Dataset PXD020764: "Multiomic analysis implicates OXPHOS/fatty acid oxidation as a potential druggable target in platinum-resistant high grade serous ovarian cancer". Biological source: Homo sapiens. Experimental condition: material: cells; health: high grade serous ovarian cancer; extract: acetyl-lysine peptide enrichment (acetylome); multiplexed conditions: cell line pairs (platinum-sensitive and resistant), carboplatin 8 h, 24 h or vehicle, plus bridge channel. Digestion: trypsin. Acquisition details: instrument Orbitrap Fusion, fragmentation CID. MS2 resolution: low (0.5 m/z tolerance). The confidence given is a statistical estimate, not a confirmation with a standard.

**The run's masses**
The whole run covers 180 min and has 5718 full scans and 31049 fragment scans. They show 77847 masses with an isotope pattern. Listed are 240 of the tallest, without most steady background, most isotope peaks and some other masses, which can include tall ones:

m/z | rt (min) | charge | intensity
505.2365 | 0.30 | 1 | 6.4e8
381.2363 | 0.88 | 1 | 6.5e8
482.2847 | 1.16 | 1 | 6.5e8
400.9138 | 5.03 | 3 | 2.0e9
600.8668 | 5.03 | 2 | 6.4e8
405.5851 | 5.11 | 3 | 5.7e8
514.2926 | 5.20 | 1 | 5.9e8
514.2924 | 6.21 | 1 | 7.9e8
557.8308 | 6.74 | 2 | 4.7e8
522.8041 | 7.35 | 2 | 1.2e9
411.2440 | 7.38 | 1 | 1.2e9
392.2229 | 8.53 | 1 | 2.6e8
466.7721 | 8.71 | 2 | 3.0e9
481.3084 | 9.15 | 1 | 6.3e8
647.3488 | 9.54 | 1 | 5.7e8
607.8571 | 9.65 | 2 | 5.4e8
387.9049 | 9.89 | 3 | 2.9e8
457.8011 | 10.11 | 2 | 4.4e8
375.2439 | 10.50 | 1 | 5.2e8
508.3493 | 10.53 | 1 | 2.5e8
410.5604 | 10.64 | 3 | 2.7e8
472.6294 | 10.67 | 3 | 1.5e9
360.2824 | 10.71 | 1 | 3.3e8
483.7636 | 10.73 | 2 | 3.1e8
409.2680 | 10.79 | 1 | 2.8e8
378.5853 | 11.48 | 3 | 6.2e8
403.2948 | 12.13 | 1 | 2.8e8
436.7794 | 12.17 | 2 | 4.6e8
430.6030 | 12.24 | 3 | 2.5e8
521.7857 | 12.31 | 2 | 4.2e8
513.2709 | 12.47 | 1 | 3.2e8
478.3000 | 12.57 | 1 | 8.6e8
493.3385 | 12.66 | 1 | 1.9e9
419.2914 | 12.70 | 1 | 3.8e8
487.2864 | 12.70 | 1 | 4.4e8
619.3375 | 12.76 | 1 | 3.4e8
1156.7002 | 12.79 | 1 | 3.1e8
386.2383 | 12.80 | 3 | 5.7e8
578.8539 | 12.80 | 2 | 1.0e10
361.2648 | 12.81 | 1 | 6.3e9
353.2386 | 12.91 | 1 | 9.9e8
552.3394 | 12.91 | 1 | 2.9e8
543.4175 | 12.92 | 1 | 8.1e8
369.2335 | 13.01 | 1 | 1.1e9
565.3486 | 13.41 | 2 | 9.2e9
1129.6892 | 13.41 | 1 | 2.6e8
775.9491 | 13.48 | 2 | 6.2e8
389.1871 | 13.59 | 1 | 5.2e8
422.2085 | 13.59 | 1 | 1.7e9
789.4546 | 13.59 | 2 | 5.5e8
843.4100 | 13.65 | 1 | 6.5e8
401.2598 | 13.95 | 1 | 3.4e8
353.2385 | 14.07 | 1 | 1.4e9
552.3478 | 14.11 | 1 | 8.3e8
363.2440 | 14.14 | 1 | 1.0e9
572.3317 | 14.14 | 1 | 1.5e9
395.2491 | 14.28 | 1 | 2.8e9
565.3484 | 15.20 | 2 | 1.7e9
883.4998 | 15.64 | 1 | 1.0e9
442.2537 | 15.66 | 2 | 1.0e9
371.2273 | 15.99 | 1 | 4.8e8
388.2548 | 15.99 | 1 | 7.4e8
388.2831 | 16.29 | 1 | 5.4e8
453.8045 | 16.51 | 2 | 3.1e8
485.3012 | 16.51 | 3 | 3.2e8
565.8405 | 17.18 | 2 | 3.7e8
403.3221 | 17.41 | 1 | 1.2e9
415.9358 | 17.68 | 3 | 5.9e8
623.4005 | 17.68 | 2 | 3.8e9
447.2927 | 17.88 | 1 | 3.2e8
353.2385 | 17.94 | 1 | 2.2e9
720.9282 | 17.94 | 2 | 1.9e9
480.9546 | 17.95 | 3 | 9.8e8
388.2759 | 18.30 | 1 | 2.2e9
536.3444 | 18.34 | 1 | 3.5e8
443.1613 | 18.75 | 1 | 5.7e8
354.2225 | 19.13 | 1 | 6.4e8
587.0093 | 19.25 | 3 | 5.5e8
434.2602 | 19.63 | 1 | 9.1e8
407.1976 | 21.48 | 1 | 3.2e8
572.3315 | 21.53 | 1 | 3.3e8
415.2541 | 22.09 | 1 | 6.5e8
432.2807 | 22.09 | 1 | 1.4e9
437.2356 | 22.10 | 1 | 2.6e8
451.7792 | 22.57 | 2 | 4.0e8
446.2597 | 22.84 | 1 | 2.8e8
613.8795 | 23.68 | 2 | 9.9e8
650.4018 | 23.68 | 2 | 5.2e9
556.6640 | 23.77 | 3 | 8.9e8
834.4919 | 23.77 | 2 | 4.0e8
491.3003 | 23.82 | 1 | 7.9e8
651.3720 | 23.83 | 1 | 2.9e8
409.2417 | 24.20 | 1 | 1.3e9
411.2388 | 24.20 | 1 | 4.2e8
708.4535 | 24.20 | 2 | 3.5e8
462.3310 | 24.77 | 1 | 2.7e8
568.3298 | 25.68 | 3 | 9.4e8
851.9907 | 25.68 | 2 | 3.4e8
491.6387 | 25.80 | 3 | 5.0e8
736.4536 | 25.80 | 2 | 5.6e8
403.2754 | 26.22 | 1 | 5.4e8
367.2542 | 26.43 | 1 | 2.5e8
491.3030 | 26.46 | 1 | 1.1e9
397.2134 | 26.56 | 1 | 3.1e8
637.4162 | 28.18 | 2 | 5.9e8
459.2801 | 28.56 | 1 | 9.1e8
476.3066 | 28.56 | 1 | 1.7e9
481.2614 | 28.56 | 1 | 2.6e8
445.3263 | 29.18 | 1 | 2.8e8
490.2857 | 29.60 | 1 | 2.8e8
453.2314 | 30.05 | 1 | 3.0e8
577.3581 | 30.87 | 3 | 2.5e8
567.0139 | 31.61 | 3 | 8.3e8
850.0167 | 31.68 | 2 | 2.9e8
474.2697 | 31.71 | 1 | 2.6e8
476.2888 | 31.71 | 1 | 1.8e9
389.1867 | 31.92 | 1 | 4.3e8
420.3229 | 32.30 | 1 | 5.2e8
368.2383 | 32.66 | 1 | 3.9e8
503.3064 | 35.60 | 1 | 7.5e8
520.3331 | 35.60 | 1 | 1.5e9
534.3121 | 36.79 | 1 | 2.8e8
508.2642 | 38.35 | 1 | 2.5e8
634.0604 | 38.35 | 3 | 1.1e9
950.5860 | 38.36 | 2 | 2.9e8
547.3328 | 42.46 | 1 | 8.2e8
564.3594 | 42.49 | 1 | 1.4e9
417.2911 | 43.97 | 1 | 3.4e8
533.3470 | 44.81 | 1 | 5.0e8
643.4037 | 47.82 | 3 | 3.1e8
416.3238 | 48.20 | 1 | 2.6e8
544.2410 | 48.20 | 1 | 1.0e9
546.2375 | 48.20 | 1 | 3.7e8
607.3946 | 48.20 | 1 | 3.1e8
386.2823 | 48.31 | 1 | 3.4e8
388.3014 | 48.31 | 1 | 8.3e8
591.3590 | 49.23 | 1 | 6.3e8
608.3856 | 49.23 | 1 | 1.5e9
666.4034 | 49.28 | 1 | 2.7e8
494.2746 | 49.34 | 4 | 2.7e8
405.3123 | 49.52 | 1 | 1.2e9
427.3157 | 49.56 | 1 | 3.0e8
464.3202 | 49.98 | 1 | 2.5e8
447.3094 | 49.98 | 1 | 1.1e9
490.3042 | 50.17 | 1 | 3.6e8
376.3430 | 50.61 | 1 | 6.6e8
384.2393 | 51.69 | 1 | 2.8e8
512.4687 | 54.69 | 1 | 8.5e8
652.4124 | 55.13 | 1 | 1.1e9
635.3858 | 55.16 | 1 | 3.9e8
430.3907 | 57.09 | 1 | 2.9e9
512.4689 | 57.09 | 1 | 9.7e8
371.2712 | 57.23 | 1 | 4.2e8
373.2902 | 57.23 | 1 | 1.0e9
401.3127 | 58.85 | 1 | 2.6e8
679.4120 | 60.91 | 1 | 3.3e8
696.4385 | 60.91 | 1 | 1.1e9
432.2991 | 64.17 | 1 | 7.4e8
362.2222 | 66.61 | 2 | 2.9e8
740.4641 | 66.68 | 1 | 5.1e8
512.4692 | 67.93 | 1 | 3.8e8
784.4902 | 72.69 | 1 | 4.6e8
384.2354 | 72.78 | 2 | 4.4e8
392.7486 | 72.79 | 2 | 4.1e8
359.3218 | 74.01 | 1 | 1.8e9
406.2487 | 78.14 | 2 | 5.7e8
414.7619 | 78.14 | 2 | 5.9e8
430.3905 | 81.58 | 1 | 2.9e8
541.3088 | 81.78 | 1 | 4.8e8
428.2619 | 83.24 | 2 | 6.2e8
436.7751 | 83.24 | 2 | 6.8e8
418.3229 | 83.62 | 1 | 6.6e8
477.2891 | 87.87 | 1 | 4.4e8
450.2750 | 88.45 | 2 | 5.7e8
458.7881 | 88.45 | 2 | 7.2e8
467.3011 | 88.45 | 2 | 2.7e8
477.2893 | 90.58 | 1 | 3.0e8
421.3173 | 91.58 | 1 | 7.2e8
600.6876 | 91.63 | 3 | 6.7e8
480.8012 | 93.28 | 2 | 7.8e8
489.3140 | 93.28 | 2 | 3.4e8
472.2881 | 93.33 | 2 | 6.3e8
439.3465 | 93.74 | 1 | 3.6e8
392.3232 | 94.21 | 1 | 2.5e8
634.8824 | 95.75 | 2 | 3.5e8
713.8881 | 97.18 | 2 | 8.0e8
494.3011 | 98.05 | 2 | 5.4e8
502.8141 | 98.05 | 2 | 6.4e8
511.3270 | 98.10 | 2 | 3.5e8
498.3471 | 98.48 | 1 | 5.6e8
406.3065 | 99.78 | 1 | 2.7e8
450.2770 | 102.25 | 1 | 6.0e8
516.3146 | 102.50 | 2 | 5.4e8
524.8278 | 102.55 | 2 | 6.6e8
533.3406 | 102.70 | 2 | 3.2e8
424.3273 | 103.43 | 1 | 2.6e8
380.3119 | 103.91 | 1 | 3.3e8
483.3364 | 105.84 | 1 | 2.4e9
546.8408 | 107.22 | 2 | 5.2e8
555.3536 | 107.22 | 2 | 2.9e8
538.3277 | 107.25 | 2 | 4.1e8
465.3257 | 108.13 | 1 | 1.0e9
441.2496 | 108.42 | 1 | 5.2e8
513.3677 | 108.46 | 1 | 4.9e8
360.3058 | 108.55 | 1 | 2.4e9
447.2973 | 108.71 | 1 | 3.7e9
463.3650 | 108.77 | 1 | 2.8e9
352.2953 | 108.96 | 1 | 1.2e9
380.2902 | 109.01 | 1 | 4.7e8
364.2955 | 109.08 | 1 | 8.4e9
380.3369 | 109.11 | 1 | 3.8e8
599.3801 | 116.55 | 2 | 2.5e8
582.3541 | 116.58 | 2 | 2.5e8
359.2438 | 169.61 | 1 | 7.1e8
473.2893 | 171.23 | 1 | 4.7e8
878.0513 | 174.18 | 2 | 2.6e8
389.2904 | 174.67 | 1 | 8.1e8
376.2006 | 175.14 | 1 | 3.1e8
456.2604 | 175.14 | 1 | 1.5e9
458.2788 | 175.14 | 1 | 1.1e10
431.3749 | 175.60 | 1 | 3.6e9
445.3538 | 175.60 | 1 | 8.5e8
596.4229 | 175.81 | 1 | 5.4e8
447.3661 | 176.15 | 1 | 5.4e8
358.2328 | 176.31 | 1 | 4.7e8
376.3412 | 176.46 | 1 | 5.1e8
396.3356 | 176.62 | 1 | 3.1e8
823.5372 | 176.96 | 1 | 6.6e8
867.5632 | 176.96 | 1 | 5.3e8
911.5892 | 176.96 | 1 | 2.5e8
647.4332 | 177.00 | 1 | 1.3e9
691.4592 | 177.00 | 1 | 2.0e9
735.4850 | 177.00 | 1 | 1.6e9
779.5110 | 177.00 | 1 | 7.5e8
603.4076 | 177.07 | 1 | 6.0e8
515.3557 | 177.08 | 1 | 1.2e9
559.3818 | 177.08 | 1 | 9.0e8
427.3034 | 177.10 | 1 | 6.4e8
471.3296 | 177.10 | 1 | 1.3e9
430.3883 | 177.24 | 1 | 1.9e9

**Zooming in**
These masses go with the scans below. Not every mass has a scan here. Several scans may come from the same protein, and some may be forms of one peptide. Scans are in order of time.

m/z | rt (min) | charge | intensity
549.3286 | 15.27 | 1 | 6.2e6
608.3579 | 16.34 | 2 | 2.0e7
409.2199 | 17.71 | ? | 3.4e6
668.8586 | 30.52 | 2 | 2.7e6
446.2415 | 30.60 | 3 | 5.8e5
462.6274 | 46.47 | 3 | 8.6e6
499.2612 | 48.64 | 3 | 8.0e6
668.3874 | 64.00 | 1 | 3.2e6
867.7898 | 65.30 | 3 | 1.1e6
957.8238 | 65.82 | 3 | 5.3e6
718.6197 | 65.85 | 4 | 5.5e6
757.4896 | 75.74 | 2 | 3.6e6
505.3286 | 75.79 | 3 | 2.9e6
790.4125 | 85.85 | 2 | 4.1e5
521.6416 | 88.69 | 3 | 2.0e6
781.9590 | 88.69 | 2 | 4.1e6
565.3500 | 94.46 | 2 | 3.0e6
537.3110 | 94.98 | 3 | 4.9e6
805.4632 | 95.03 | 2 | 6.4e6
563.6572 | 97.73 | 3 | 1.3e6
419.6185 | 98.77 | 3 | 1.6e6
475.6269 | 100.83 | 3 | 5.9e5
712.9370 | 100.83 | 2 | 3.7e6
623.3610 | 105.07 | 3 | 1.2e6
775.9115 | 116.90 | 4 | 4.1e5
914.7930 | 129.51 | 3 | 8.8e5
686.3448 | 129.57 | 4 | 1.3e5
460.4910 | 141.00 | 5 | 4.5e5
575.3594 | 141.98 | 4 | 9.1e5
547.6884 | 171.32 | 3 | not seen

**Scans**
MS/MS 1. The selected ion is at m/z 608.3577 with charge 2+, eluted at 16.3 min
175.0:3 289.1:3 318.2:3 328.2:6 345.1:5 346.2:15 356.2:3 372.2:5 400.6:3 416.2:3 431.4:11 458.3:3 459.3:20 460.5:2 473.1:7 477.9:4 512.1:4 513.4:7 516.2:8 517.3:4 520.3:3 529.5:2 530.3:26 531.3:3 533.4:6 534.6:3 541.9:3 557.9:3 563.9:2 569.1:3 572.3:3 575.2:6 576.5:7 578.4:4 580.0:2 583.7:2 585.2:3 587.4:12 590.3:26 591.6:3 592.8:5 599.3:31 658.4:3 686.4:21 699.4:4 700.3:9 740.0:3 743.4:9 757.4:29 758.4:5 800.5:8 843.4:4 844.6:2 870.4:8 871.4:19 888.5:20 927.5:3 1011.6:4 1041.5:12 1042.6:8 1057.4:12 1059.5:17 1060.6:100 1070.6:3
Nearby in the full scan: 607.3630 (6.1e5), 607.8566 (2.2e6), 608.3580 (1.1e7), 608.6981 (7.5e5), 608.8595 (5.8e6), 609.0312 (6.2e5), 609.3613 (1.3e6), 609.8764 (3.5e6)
Identified fragments:
ion	m/z
y1	175.0
y3-NH3	328.2
y3	345.1
b2	372.2
y11(2+)	458.3
y5	459.3
y5 M+1	460.5
b3	473.1
y6	516.2
y6 M+1	517.3
precursor-H2O(2+)	599.3
b6	700.3
y9	743.4
b7	757.4
b7 M+1	758.4
a9	843.4
b9	871.4
b11	1041.5
b11 M+1	1042.6
Call: (tmt)-AATLGGGGGGLR
How sure: 25%

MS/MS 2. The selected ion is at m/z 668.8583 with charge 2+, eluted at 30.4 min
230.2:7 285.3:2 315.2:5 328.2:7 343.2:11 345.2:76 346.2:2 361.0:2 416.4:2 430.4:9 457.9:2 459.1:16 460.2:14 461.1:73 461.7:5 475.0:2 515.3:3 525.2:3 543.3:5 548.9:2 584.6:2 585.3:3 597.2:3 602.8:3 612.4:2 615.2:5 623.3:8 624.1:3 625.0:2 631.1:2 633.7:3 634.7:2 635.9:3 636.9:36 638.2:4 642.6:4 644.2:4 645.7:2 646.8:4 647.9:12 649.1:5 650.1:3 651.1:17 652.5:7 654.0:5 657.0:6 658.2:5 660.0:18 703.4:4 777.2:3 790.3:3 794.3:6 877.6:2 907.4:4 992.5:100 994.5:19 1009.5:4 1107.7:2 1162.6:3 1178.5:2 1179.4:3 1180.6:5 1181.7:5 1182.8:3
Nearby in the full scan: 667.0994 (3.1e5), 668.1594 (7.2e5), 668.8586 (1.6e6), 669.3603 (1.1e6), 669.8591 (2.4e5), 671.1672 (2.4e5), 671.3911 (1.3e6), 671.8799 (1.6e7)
Identified fragments:
ion	m/z
a1	315.2
y2-NH3	328.2
b1	343.2
y2	345.2
b2	430.4
a3	515.3
b3	543.3
precursor-H2O(2+)	660.0
b4	703.4
b5	790.3
y6	794.3
y7	907.4
b7	992.5
y8	994.5
b8	1162.6
Call: (tmt)-ISIC(cam)SSDK(ac)R
How sure: 99%

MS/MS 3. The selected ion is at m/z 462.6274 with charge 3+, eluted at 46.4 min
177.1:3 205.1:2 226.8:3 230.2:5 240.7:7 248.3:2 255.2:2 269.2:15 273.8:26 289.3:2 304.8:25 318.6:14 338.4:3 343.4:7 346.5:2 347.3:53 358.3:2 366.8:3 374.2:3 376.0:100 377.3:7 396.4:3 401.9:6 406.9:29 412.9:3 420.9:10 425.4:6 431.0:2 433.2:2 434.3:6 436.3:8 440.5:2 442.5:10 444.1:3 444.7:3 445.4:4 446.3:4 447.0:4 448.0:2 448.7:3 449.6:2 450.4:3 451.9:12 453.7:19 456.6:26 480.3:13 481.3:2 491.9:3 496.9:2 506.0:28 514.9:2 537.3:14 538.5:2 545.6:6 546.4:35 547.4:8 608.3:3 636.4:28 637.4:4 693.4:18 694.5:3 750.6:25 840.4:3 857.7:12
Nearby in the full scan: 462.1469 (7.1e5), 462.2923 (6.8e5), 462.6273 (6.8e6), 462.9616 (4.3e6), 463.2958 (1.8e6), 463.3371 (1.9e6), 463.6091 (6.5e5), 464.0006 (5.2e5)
Identified fragments:
ion	m/z
b2(2+)	240.7
b3(2+)	269.2
y2(2+)	273.8
b4(2+)	318.6
b1	343.4
b5(2+)	347.3
y4(2+)	376.0
b6(2+)	420.9
y5(2+)	425.4
y6(2+)	453.7
precursor-H2O(3+)	456.6
b2	480.3
b2 M+1	481.3
b7(2+)	506.0
b3	537.3
b3 M+1	538.5
y2	546.4
y2 M+1	547.4
b4	636.4
b4 M+1	637.4
y3 or b5	693.4
y4	750.6
b6	840.4
Call: (tmt)-IHGVGFK(ac)K(tmt)
How sure: 99%

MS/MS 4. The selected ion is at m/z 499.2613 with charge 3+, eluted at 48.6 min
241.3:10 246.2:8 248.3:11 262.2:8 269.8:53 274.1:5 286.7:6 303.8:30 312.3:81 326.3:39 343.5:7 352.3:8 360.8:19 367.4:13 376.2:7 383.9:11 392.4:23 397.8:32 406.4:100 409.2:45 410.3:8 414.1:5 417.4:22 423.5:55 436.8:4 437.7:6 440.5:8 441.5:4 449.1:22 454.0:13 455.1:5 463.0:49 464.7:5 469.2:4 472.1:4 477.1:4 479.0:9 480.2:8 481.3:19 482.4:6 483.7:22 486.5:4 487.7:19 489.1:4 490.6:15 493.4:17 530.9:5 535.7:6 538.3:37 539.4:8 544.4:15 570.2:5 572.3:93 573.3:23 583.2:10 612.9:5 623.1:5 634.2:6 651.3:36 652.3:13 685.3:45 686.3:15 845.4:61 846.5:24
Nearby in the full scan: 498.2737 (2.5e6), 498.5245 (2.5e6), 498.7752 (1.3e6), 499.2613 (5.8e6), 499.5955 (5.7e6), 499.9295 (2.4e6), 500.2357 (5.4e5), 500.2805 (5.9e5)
Identified fragments:
ion	m/z
b2(2+)	241.3
y2	262.2
b3(2+)	269.8
y4(2+)	286.7
b4(2+)	326.3
b5(2+)	406.4
y3	409.2
y3 M+1	410.3
y6(2+)	423.5
b6-H2O(2+)	454.0
b6(2+)	463.0
b2	481.3
b2 M+1	482.4
precursor-H2O(3+)	493.4
b3	538.3
b3 M+1	539.4
b7(2+)	544.4
y4	572.3
y4 M+1	573.3
b4	651.3
b4 M+1	652.3
y5	685.3
y5 M+1	686.3
y6	845.4
y6 M+1	846.5
Call: (tmt)-HNGIC(cam)IYFSR
How sure: 99%

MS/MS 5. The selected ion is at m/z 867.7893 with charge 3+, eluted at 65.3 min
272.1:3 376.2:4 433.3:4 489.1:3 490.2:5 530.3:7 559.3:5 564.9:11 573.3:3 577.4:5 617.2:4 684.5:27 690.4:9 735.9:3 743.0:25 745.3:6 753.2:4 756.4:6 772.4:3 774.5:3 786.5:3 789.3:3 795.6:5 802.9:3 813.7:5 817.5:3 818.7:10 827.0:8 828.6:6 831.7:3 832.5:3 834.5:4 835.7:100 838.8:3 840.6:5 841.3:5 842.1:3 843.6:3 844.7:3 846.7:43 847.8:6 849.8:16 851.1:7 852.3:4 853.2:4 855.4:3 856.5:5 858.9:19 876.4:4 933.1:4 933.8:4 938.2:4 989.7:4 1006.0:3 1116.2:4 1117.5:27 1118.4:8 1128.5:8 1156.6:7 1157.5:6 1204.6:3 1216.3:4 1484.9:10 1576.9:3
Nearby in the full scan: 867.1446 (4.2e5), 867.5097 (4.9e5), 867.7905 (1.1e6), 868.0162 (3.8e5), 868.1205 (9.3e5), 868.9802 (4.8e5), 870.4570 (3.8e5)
Identified fragments:
ion	m/z
y2	272.1
y11(2+)	559.3
b9(2+)	564.9
y5	573.3
b11-H2O(2+)	684.5
b12(2+)	743.0
y8	846.7
y8 M+1	847.8
y16(2+)	851.1
b20(2+)	1116.2
y11	1117.5
y11 M+1	1118.4
b9	1128.5
b12	1484.9
Call: (tmt)-LAAAANC(cam)QVSK(ac)VPSSSSVDSVPR
How sure: 90%

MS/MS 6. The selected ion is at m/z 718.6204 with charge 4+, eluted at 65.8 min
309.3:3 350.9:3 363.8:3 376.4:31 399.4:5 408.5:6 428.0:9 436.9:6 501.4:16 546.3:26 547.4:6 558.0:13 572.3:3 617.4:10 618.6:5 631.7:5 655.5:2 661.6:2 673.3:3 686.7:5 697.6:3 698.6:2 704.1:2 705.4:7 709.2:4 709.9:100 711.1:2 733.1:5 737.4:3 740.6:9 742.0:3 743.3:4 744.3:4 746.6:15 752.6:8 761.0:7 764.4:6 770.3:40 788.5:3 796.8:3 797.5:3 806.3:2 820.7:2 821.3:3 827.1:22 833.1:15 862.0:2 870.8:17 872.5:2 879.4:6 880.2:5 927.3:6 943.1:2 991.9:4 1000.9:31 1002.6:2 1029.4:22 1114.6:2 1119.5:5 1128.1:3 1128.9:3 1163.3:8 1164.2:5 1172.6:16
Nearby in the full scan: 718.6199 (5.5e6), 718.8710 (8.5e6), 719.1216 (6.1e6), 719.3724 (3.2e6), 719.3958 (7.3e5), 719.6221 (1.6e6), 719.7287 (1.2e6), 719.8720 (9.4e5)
Identified fragments:
ion	m/z
y1	376.4
b7(2+)	501.4
y2	546.3
y2 M+1	547.4
b8(2+)	558.0
b3	572.3
y3	617.4
y3 M+1	618.6
b4	673.3
y16(3+)	709.9
y11(2+)	742.0
b20(3+)	833.1
y13-H2O(2+) or y13-NH3(2+)	870.8
y13(2+)	879.4
b14(2+)	943.1
y15(2+) or b15(2+)	1000.9
b16(2+)	1029.4
b8	1114.6
b18(2+)	1128.1
b19(2+)	1163.3
Call: (tmt)-DQVTAQEIFQDNHEDGPTAK(ac)K(tmt)
How sure: 99%

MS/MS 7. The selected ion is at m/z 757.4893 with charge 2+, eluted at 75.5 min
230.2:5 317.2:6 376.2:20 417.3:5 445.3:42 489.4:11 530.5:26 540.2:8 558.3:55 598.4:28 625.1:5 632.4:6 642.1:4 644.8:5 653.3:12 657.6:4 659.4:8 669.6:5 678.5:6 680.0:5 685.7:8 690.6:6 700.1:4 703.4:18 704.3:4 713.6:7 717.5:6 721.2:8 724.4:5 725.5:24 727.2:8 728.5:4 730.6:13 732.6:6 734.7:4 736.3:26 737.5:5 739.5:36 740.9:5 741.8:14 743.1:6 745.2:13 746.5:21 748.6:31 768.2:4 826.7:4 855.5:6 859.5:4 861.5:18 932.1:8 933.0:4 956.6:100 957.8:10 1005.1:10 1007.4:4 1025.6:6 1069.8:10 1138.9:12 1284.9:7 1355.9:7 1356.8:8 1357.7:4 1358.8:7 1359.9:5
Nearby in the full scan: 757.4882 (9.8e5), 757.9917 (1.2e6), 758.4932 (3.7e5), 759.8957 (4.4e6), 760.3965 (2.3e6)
Identified fragments:
ion	m/z
b1	317.2
y1	376.2
a2	417.3
b2	445.3
y2	489.4
a3	530.5
b3	558.3
y3	659.4
y4-H2O	728.5
y4	746.5
precursor-H2O(2+)	748.6
b6	855.5
y5	859.5
y6	956.6
b7	1025.6
y7	1069.8
b8	1138.9
Call: (tmt)-SQIPLSK(ac)IK(tmt)
How sure: 99%

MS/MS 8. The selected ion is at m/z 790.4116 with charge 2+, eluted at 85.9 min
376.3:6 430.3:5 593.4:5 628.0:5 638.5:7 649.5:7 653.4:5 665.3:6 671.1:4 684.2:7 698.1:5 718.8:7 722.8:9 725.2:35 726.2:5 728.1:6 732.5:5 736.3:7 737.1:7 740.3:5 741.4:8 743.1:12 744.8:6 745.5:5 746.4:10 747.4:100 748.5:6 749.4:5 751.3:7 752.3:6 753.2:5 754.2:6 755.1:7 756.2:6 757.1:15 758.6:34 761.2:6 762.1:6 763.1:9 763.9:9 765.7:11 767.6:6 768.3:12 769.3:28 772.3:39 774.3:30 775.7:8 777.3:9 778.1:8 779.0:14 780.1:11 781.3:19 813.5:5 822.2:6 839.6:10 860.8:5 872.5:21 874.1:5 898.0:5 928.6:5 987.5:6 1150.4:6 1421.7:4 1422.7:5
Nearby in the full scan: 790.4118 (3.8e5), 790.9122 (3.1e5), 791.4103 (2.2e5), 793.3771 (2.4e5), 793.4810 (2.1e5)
Identified fragments:
ion	m/z
b2	430.3
b3	593.4
y5-NH3	741.4
y5	758.6
precursor-H2O(2+)	781.3
y7	987.5
y8	1150.4
Call: (tmt)-SLYTQLC(cam)FYR
How sure: 90%

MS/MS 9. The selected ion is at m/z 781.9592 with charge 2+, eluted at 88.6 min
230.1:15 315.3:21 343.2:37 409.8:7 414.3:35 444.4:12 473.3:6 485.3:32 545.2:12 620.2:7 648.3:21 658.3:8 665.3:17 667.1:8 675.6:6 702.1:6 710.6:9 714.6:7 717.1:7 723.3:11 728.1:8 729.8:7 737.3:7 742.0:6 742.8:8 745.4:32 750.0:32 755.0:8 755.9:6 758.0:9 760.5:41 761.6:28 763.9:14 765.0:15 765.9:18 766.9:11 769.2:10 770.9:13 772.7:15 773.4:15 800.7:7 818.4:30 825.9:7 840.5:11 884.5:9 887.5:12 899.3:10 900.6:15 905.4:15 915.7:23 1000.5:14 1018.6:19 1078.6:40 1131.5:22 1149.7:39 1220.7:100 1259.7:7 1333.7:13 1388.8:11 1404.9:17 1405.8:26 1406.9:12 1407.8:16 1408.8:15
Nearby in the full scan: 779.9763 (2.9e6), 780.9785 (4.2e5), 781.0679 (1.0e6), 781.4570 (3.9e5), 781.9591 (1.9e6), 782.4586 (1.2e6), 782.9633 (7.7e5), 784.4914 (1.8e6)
Identified fragments:
ion	m/z
a1	315.3
b1	343.2
b5(2+)	409.8
b2	414.3
b3	485.3
y4	545.2
b4	648.3
y5	658.3
y6	745.4
b5	818.4
b6-H2O	887.5
b7-H2O	1000.5
b7	1018.6
y8	1078.6
b8 or y9-H2O	1131.5
y9	1149.7
y10	1220.7
b9	1259.7
b10	1388.8
Call: (tmt)-IAAYK(ac)SILQER
How sure: 99%

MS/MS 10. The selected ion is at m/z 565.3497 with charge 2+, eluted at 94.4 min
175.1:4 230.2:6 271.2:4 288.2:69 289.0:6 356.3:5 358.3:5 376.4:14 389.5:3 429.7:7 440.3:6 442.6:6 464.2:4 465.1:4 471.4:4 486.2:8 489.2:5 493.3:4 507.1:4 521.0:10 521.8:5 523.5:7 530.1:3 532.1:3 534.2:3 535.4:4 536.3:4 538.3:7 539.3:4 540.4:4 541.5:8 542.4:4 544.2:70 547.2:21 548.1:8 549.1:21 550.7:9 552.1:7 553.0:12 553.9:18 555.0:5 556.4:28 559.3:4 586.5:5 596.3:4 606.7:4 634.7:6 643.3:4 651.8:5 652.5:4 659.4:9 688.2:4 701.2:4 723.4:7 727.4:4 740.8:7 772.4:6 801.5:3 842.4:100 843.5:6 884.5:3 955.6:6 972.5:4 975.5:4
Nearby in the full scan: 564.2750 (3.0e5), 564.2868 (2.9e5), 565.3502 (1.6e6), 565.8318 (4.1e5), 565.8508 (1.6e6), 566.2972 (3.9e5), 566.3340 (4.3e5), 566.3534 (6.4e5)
Identified fragments:
ion	m/z
y1	175.1
y2-NH3	271.2
y2	288.2
b3-H2O	523.5
b3	541.5
b3 M+1	542.4
precursor-H2O(2+)	556.4
b4	727.4
y6	801.5
b5	842.4
b5 M+1	843.5
b6	955.6
Call: (tmt)-VLVWDLR
How sure: 75%

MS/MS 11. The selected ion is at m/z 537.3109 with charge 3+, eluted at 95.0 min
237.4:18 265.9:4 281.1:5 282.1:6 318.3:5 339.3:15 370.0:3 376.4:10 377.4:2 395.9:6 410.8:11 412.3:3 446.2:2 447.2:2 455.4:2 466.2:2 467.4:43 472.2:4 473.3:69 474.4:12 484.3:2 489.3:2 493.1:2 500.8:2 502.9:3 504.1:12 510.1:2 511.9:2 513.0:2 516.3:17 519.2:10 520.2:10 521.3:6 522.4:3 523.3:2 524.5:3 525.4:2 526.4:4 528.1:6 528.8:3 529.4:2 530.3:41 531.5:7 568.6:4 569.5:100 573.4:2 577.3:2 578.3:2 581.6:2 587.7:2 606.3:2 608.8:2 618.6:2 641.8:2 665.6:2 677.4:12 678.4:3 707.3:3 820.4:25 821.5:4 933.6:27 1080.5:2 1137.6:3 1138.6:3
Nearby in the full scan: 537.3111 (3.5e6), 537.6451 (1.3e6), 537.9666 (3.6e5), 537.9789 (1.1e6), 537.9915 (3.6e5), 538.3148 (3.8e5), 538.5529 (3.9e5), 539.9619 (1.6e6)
Identified fragments:
ion	m/z
y2(2+)	237.4
y4(2+)	339.3
y1	376.4
y1 M+1	377.4
y5(2+)	395.9
b5(2+)	410.8
b6(2+)	467.4
y2	473.3
y2 M+1	474.4
y3	530.3
y3 M+1	531.5
b8(2+)	569.5
y4	677.4
y4 M+1	678.4
b4	707.3
b5	820.4
b5 M+1	821.5
b6	933.6
b8	1137.6
b8 M+1	1138.6
Call: (tmt)-PC(cam)YGILFGPK(tmt)
How sure: 99%

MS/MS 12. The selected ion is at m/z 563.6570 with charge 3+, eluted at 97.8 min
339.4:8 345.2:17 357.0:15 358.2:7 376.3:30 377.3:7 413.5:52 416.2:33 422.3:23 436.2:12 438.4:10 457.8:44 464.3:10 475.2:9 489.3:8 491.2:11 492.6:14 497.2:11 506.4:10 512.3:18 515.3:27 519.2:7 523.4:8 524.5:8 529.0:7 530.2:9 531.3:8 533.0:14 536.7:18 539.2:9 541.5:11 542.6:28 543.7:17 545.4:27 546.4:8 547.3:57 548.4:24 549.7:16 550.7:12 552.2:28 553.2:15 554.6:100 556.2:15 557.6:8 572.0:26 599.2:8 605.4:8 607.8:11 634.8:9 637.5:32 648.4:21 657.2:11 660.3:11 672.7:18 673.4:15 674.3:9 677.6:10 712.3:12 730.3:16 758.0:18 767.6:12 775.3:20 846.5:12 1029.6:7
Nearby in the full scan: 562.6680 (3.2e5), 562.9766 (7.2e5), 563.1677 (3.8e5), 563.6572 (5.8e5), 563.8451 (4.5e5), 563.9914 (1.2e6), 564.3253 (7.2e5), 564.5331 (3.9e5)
Identified fragments:
ion	m/z
y2	345.2
b7-H2O(2+)	413.5
y3	416.2
b7(2+)	422.3
b8(2+)	457.8
b3 or b9(2+)	515.3
y4	547.3
y4 M+1	548.4
precursor-H2O(3+)	557.6
b10(2+)	572.0
b11(2+)	637.5
y5	660.3
b13(2+)	758.0
y6	775.3
y7	846.5
b9	1029.6
Call: (tmt)-AITGASLADIMAK(ac)R
How sure: 99%

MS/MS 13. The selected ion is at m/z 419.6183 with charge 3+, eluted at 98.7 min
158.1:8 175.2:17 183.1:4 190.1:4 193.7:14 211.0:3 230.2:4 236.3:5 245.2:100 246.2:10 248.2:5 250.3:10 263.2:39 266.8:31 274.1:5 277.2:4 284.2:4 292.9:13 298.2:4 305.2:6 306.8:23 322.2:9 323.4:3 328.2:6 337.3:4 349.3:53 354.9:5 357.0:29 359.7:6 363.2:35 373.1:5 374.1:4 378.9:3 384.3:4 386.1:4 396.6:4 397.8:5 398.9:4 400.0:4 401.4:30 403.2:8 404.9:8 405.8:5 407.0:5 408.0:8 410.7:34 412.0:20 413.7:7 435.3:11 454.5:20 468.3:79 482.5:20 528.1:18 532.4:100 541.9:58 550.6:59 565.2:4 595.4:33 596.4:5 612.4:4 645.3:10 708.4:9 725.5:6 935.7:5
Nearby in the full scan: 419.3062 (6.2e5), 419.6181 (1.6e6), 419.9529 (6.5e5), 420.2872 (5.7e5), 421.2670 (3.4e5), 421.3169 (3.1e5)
Identified fragments:
ion	m/z
y1	175.2
b1(2+)	193.7
b2(2+)	250.3
y4(2+)	266.8
y2-NH3	305.2
b3(2+)	306.8
y2	322.2
b4(2+)	363.2
b5(2+)	412.0
y3	435.3
b6(2+)	468.3
b2-NH3	482.5
y4	532.4
b7(2+)	541.9
b3	612.4
y5	645.3
b4	725.5
b6	935.7
Call: (tmt)-RLLLPLFR
How sure: 99%

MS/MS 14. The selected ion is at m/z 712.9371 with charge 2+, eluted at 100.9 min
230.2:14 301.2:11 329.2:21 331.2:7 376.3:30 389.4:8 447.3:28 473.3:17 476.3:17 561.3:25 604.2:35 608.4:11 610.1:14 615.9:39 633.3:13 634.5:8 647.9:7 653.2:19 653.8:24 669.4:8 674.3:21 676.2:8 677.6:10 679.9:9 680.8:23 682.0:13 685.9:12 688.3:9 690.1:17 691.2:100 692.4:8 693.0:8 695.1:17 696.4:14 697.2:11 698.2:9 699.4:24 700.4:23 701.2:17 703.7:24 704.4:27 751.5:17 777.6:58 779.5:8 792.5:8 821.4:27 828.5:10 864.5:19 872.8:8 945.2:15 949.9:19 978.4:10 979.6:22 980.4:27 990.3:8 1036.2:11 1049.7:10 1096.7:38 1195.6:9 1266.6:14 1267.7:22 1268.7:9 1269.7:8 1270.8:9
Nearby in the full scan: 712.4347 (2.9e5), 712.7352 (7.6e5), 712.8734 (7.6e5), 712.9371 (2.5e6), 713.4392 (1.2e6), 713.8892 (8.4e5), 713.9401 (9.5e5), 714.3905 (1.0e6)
Identified fragments:
ion	m/z
a1	301.2
b1	329.2
y1	376.3
y2	447.3
b2	476.3
y3	561.3
b3	604.2
y4	674.3
b4	751.5
y5	821.4
b5	864.5
b6	978.4
b7	1049.7
y7	1096.7
Call: (tmt)-VFQFLNAK(tmt)
How sure: 99%

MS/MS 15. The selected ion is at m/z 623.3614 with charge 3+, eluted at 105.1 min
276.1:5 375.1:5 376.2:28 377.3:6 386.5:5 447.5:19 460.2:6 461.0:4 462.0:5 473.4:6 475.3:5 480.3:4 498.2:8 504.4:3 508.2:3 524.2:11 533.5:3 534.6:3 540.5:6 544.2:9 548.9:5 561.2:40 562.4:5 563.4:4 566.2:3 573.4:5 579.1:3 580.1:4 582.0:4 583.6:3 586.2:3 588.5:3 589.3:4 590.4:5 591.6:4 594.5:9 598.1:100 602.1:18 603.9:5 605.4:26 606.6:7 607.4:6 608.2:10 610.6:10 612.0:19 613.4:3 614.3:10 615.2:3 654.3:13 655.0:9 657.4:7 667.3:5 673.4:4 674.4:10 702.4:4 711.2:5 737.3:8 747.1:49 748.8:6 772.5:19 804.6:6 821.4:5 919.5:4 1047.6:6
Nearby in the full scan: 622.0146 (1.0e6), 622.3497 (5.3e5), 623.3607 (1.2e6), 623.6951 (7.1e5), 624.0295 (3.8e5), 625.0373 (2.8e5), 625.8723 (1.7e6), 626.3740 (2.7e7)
Compared with scan 14, the neutral mass is about 443.20 Da heavier. The peaks in common include scan 14's y1, y2, y3, y4 and y5. Shifted by that mass: that scan's b1 to 772.5 (b5 here), b2 to 919.5 (b6 here), b3 to 1047.6 (b7 here).
Identified fragments:
ion	m/z
y1	376.2
y1 M+1	377.3
y2	447.5
b7(2+)	524.2
y3-NH3	544.2
y7(2+)	548.9
y3	561.2
y3 M+1	562.4
b8(2+)	598.1
b9(2+)	654.3
b4	673.4
y4	674.4
b11(2+)	747.1
b5	772.5
y5	821.4
b6	919.5
b7	1047.6
Call: (tmt)-TDGK(ac)VFQFLNAK(tmt)
How sure: 99%

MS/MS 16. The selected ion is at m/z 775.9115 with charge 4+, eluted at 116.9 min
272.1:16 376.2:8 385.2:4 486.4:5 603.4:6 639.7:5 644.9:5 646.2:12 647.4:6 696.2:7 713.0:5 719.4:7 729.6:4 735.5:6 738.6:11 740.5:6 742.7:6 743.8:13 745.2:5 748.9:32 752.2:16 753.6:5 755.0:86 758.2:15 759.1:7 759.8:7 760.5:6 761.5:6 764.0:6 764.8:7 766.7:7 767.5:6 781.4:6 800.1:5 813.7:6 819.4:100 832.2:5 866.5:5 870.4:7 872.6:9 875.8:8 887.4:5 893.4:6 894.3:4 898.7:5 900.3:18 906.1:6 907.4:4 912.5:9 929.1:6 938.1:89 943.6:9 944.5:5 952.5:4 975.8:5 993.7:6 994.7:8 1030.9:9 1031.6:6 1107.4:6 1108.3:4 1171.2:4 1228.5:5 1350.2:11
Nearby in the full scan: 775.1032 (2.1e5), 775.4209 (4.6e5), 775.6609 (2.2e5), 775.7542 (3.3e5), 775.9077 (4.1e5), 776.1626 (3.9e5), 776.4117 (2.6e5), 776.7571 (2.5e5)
Identified fragments:
ion	m/z
y2	272.1
y3	385.2
y4	486.4
b7(2+)	644.9
y5	646.2
y5 M+1	647.4
y11(2+)	719.4
b14(3+)	738.6
b9(2+) or y18-NH3(3+)	752.2
y7-NH3	870.4
y7	887.4
b19(3+)	943.6
b12(2+)	993.7
b15(2+)	1171.2
Call: (tmt)-K(tmt)LEFSPQTLC(cam)C(cam)YGK(ac)QLC(cam)TIPR via the M+1 peak
How sure: 98%

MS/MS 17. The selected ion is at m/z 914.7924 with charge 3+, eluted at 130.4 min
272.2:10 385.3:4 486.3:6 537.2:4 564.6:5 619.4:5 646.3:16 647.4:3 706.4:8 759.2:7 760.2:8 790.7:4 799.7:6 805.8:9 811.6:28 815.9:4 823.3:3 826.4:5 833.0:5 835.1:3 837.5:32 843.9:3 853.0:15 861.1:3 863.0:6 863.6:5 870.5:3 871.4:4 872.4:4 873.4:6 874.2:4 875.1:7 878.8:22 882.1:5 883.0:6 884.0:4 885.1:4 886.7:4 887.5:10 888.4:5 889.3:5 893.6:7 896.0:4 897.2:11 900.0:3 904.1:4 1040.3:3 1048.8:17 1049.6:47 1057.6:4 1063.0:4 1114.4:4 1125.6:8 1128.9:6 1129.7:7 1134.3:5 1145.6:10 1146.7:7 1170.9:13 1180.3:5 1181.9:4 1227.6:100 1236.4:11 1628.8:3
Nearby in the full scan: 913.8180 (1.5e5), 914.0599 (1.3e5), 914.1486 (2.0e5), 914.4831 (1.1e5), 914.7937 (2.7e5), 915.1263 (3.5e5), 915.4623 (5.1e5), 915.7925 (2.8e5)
Identified fragments:
ion	m/z
y2	272.2
y3	385.3
y4	486.3
b3	619.4
y5	646.3
y5 M+1	647.4
b4	706.4
b11-H2O(2+)	805.8
y7-NH3	870.5
y7	887.5
y7 M+1	888.4
b15(2+)	1048.8
y8	1057.6
y17(2+)	1063.0
b16(2+)	1128.9
b8	1145.6
b8 M+1	1146.7
b17-H2O(2+) or b17-NH3(2+)	1170.9
b18(2+)	1236.4
b11	1628.8
Call: (tmt)-LEFSPQTLC(cam)C(cam)YGK(ac)QLC(cam)TIPR
How sure: 99%

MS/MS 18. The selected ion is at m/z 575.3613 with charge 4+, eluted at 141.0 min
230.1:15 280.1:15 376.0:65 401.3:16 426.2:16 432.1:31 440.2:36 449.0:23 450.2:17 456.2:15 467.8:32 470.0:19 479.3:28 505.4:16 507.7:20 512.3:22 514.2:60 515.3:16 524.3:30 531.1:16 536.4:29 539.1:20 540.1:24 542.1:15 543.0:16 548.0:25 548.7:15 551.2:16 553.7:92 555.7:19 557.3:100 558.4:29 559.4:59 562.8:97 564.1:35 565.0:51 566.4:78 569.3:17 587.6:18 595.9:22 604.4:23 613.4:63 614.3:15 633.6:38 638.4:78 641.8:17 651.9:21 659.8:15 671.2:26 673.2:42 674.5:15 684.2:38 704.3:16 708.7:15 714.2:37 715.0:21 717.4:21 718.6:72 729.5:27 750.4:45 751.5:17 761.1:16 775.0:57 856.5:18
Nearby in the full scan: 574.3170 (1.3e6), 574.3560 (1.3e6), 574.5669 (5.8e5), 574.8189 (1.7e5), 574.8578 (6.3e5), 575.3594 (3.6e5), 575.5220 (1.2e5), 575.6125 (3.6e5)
Identified fragments:
ion	m/z
y3	401.3
y7(2+)	432.1
b4(2+)	467.8
y8(2+)	512.3
y4	514.2
y4 M+1	515.3
b5(2+)	524.3
a1	559.4
b10(3+)	562.8
y5	613.4
y5 M+1	614.3
b12(3+)	633.6
b7(2+)	638.4
b2	684.2
b8(2+)	718.6
y6	750.4
b9(2+)	775.0
y14(2+)	856.5
Call: (tmt)-K(tmt)PLHLLDC(cam)IHVLLIR
How sure: 99%

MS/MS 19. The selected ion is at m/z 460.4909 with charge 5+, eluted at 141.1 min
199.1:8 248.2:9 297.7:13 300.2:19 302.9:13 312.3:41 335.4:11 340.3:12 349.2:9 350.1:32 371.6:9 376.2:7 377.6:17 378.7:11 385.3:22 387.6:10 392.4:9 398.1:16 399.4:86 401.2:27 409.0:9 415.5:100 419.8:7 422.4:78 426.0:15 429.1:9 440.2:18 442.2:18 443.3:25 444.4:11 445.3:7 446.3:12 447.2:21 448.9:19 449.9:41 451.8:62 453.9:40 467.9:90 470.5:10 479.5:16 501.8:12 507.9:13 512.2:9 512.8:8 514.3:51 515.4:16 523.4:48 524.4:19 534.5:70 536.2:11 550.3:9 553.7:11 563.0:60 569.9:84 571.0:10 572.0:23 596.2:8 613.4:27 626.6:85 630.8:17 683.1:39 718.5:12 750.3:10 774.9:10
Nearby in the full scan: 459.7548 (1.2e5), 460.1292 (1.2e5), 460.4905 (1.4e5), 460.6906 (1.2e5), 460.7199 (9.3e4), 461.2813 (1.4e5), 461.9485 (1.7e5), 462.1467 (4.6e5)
The same neutral mass as scan 18, at another charge and at about the same time. The peaks in common include scan 18's b8(2+), b9(2+), b10(3+), y3, y4, y5, y6 and y8(2+).
Identified fragments:
ion	m/z
y6(2+)	376.2
b3(2+)	399.4
y3	401.2
b4(2+)	467.9
y8(2+)	512.2
y4	514.3
y4 M+1	515.4
b10(3+)	563.0
y9(2+)	569.9
y5	613.4
y10(2+)	626.6
y11(2+)	683.1
b8(2+)	718.5
y6	750.3
b9(2+)	774.9
Call: (tmt)-K(tmt)PLHLLDC(cam)IHVLLIR
How sure: 98%

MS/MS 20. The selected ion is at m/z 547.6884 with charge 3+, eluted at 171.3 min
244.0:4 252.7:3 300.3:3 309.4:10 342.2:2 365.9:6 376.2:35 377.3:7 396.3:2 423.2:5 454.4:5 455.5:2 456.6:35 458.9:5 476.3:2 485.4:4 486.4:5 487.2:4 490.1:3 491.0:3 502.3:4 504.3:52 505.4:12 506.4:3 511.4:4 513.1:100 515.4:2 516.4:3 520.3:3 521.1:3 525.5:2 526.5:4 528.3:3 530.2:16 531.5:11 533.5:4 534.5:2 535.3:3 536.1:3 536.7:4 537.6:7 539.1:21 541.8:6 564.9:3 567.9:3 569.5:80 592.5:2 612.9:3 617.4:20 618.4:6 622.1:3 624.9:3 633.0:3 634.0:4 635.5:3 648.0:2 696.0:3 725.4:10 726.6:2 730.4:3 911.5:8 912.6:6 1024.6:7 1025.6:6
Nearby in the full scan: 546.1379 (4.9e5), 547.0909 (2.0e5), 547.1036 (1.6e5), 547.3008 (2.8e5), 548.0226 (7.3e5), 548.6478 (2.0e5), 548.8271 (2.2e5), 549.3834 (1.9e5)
Identified fragments:
ion	m/z
y3(2+)	309.4
y1	376.2
y1 M+1	377.3
b6(2+)	456.6
y5(2+)	458.9
y2	504.3
y2 M+1	505.4
b7(2+)	513.1
y6(2+)	515.4
b8(2+)	569.5
y3	617.4
y3 M+1	618.4
b5	725.4
b5 M+1	726.6
y4	730.4
b6	911.5
b6 M+1	912.6
b7	1024.6
Call: (tmt)-PATLLWLIQK(tmt)
How sure: 99%

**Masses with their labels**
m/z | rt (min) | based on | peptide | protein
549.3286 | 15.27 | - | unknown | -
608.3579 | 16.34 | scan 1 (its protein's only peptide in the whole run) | (tmt)-AATLGGGGGGLR (only a guess) | KCNQ5, if the peptide is right (rests on one peptide)
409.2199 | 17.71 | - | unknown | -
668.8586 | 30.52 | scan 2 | (tmt)-ISIC(cam)SSDK(ac)R | HDAC1
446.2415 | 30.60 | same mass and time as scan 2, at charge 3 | (tmt)-ISIC(cam)SSDK(ac)R | HDAC1
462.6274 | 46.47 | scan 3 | (tmt)-IHGVGFK(ac)K(tmt) | RPL31
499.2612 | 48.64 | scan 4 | (tmt)-HNGIC(cam)IYFSR | NUP155
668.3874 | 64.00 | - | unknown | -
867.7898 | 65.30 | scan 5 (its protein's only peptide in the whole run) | (tmt)-LAAAANC(cam)QVSK(ac)VPSSSSVDSVPR | EPC1 (rests on one peptide)
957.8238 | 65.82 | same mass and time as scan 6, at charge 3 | (tmt)-DQVTAQEIFQDNHEDGPTAK(ac)K(tmt) | XRCC5
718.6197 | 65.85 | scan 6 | (tmt)-DQVTAQEIFQDNHEDGPTAK(ac)K(tmt) | XRCC5
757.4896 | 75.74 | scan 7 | (tmt)-SQIPLSK(ac)IK(tmt) | XRCC5
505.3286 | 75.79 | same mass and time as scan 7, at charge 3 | (tmt)-SQIPLSK(ac)IK(tmt) | XRCC5
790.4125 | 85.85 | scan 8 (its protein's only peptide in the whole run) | (tmt)-SLYTQLC(cam)FYR | POLA1 (rests on one peptide)
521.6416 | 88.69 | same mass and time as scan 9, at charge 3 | (tmt)-IAAYK(ac)SILQER | XRCC5
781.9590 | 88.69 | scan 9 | (tmt)-IAAYK(ac)SILQER | XRCC5
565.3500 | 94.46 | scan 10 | (tmt)-VLVWDLR (uncertain) | BUB3, if the peptide is right
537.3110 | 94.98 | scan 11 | (tmt)-PC(cam)YGILFGPK(tmt) | CRIP2
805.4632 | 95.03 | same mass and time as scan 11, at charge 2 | (tmt)-PC(cam)YGILFGPK(tmt) | CRIP2
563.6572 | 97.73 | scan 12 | (tmt)-AITGASLADIMAK(ac)R | RPL24
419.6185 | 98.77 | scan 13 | (tmt)-RLLLPLFR | NTMT1
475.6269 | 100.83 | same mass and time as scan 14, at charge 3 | (tmt)-VFQFLNAK(tmt) | RPL24
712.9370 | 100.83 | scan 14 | (tmt)-VFQFLNAK(tmt) | RPL24
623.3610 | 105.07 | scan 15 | (tmt)-TDGK(ac)VFQFLNAK(tmt) | RPL24
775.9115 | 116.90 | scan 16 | (tmt)-K(tmt)LEFSPQTLC(cam)C(cam)YGK(ac)QLC(cam)TIPR via the M+1 peak | EP300
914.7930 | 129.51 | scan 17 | (tmt)-LEFSPQTLC(cam)C(cam)YGK(ac)QLC(cam)TIPR | EP300
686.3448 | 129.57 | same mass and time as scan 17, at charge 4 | (tmt)-LEFSPQTLC(cam)C(cam)YGK(ac)QLC(cam)TIPR | EP300
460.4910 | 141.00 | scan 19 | (tmt)-K(tmt)PLHLLDC(cam)IHVLLIR | NUP155
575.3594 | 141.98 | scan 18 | (tmt)-K(tmt)PLHLLDC(cam)IHVLLIR | NUP155
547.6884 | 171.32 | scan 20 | (tmt)-PATLLWLIQK(tmt) | UTP20

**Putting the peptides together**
- Scans 4, 18 and 19: 2 peptides of Nuclear pore complex protein Nup155 (NUP155, O75694). These scans cover residues 663-672 and 1319-1333 of its 1391 residues.
- Scans 6, 7 and 9: 3 peptides of X-ray repair cross-complementing protein 5 (XRCC5, P13010). These scans cover residues 261-271, 526-534 and 546-566 of its 732 residues.
- Scans 12, 14 and 15: 3 peptides of Large ribosomal subunit protein eL24 (RPL24, P83731). These scans cover residues 24-35 and 81-94 of its 157 residues.
- Scans 16 and 17: 2 peptides of Histone acetyltransferase p300 (EP300, Q09472). These scans cover residues 1167-1187 of its 2414 residues.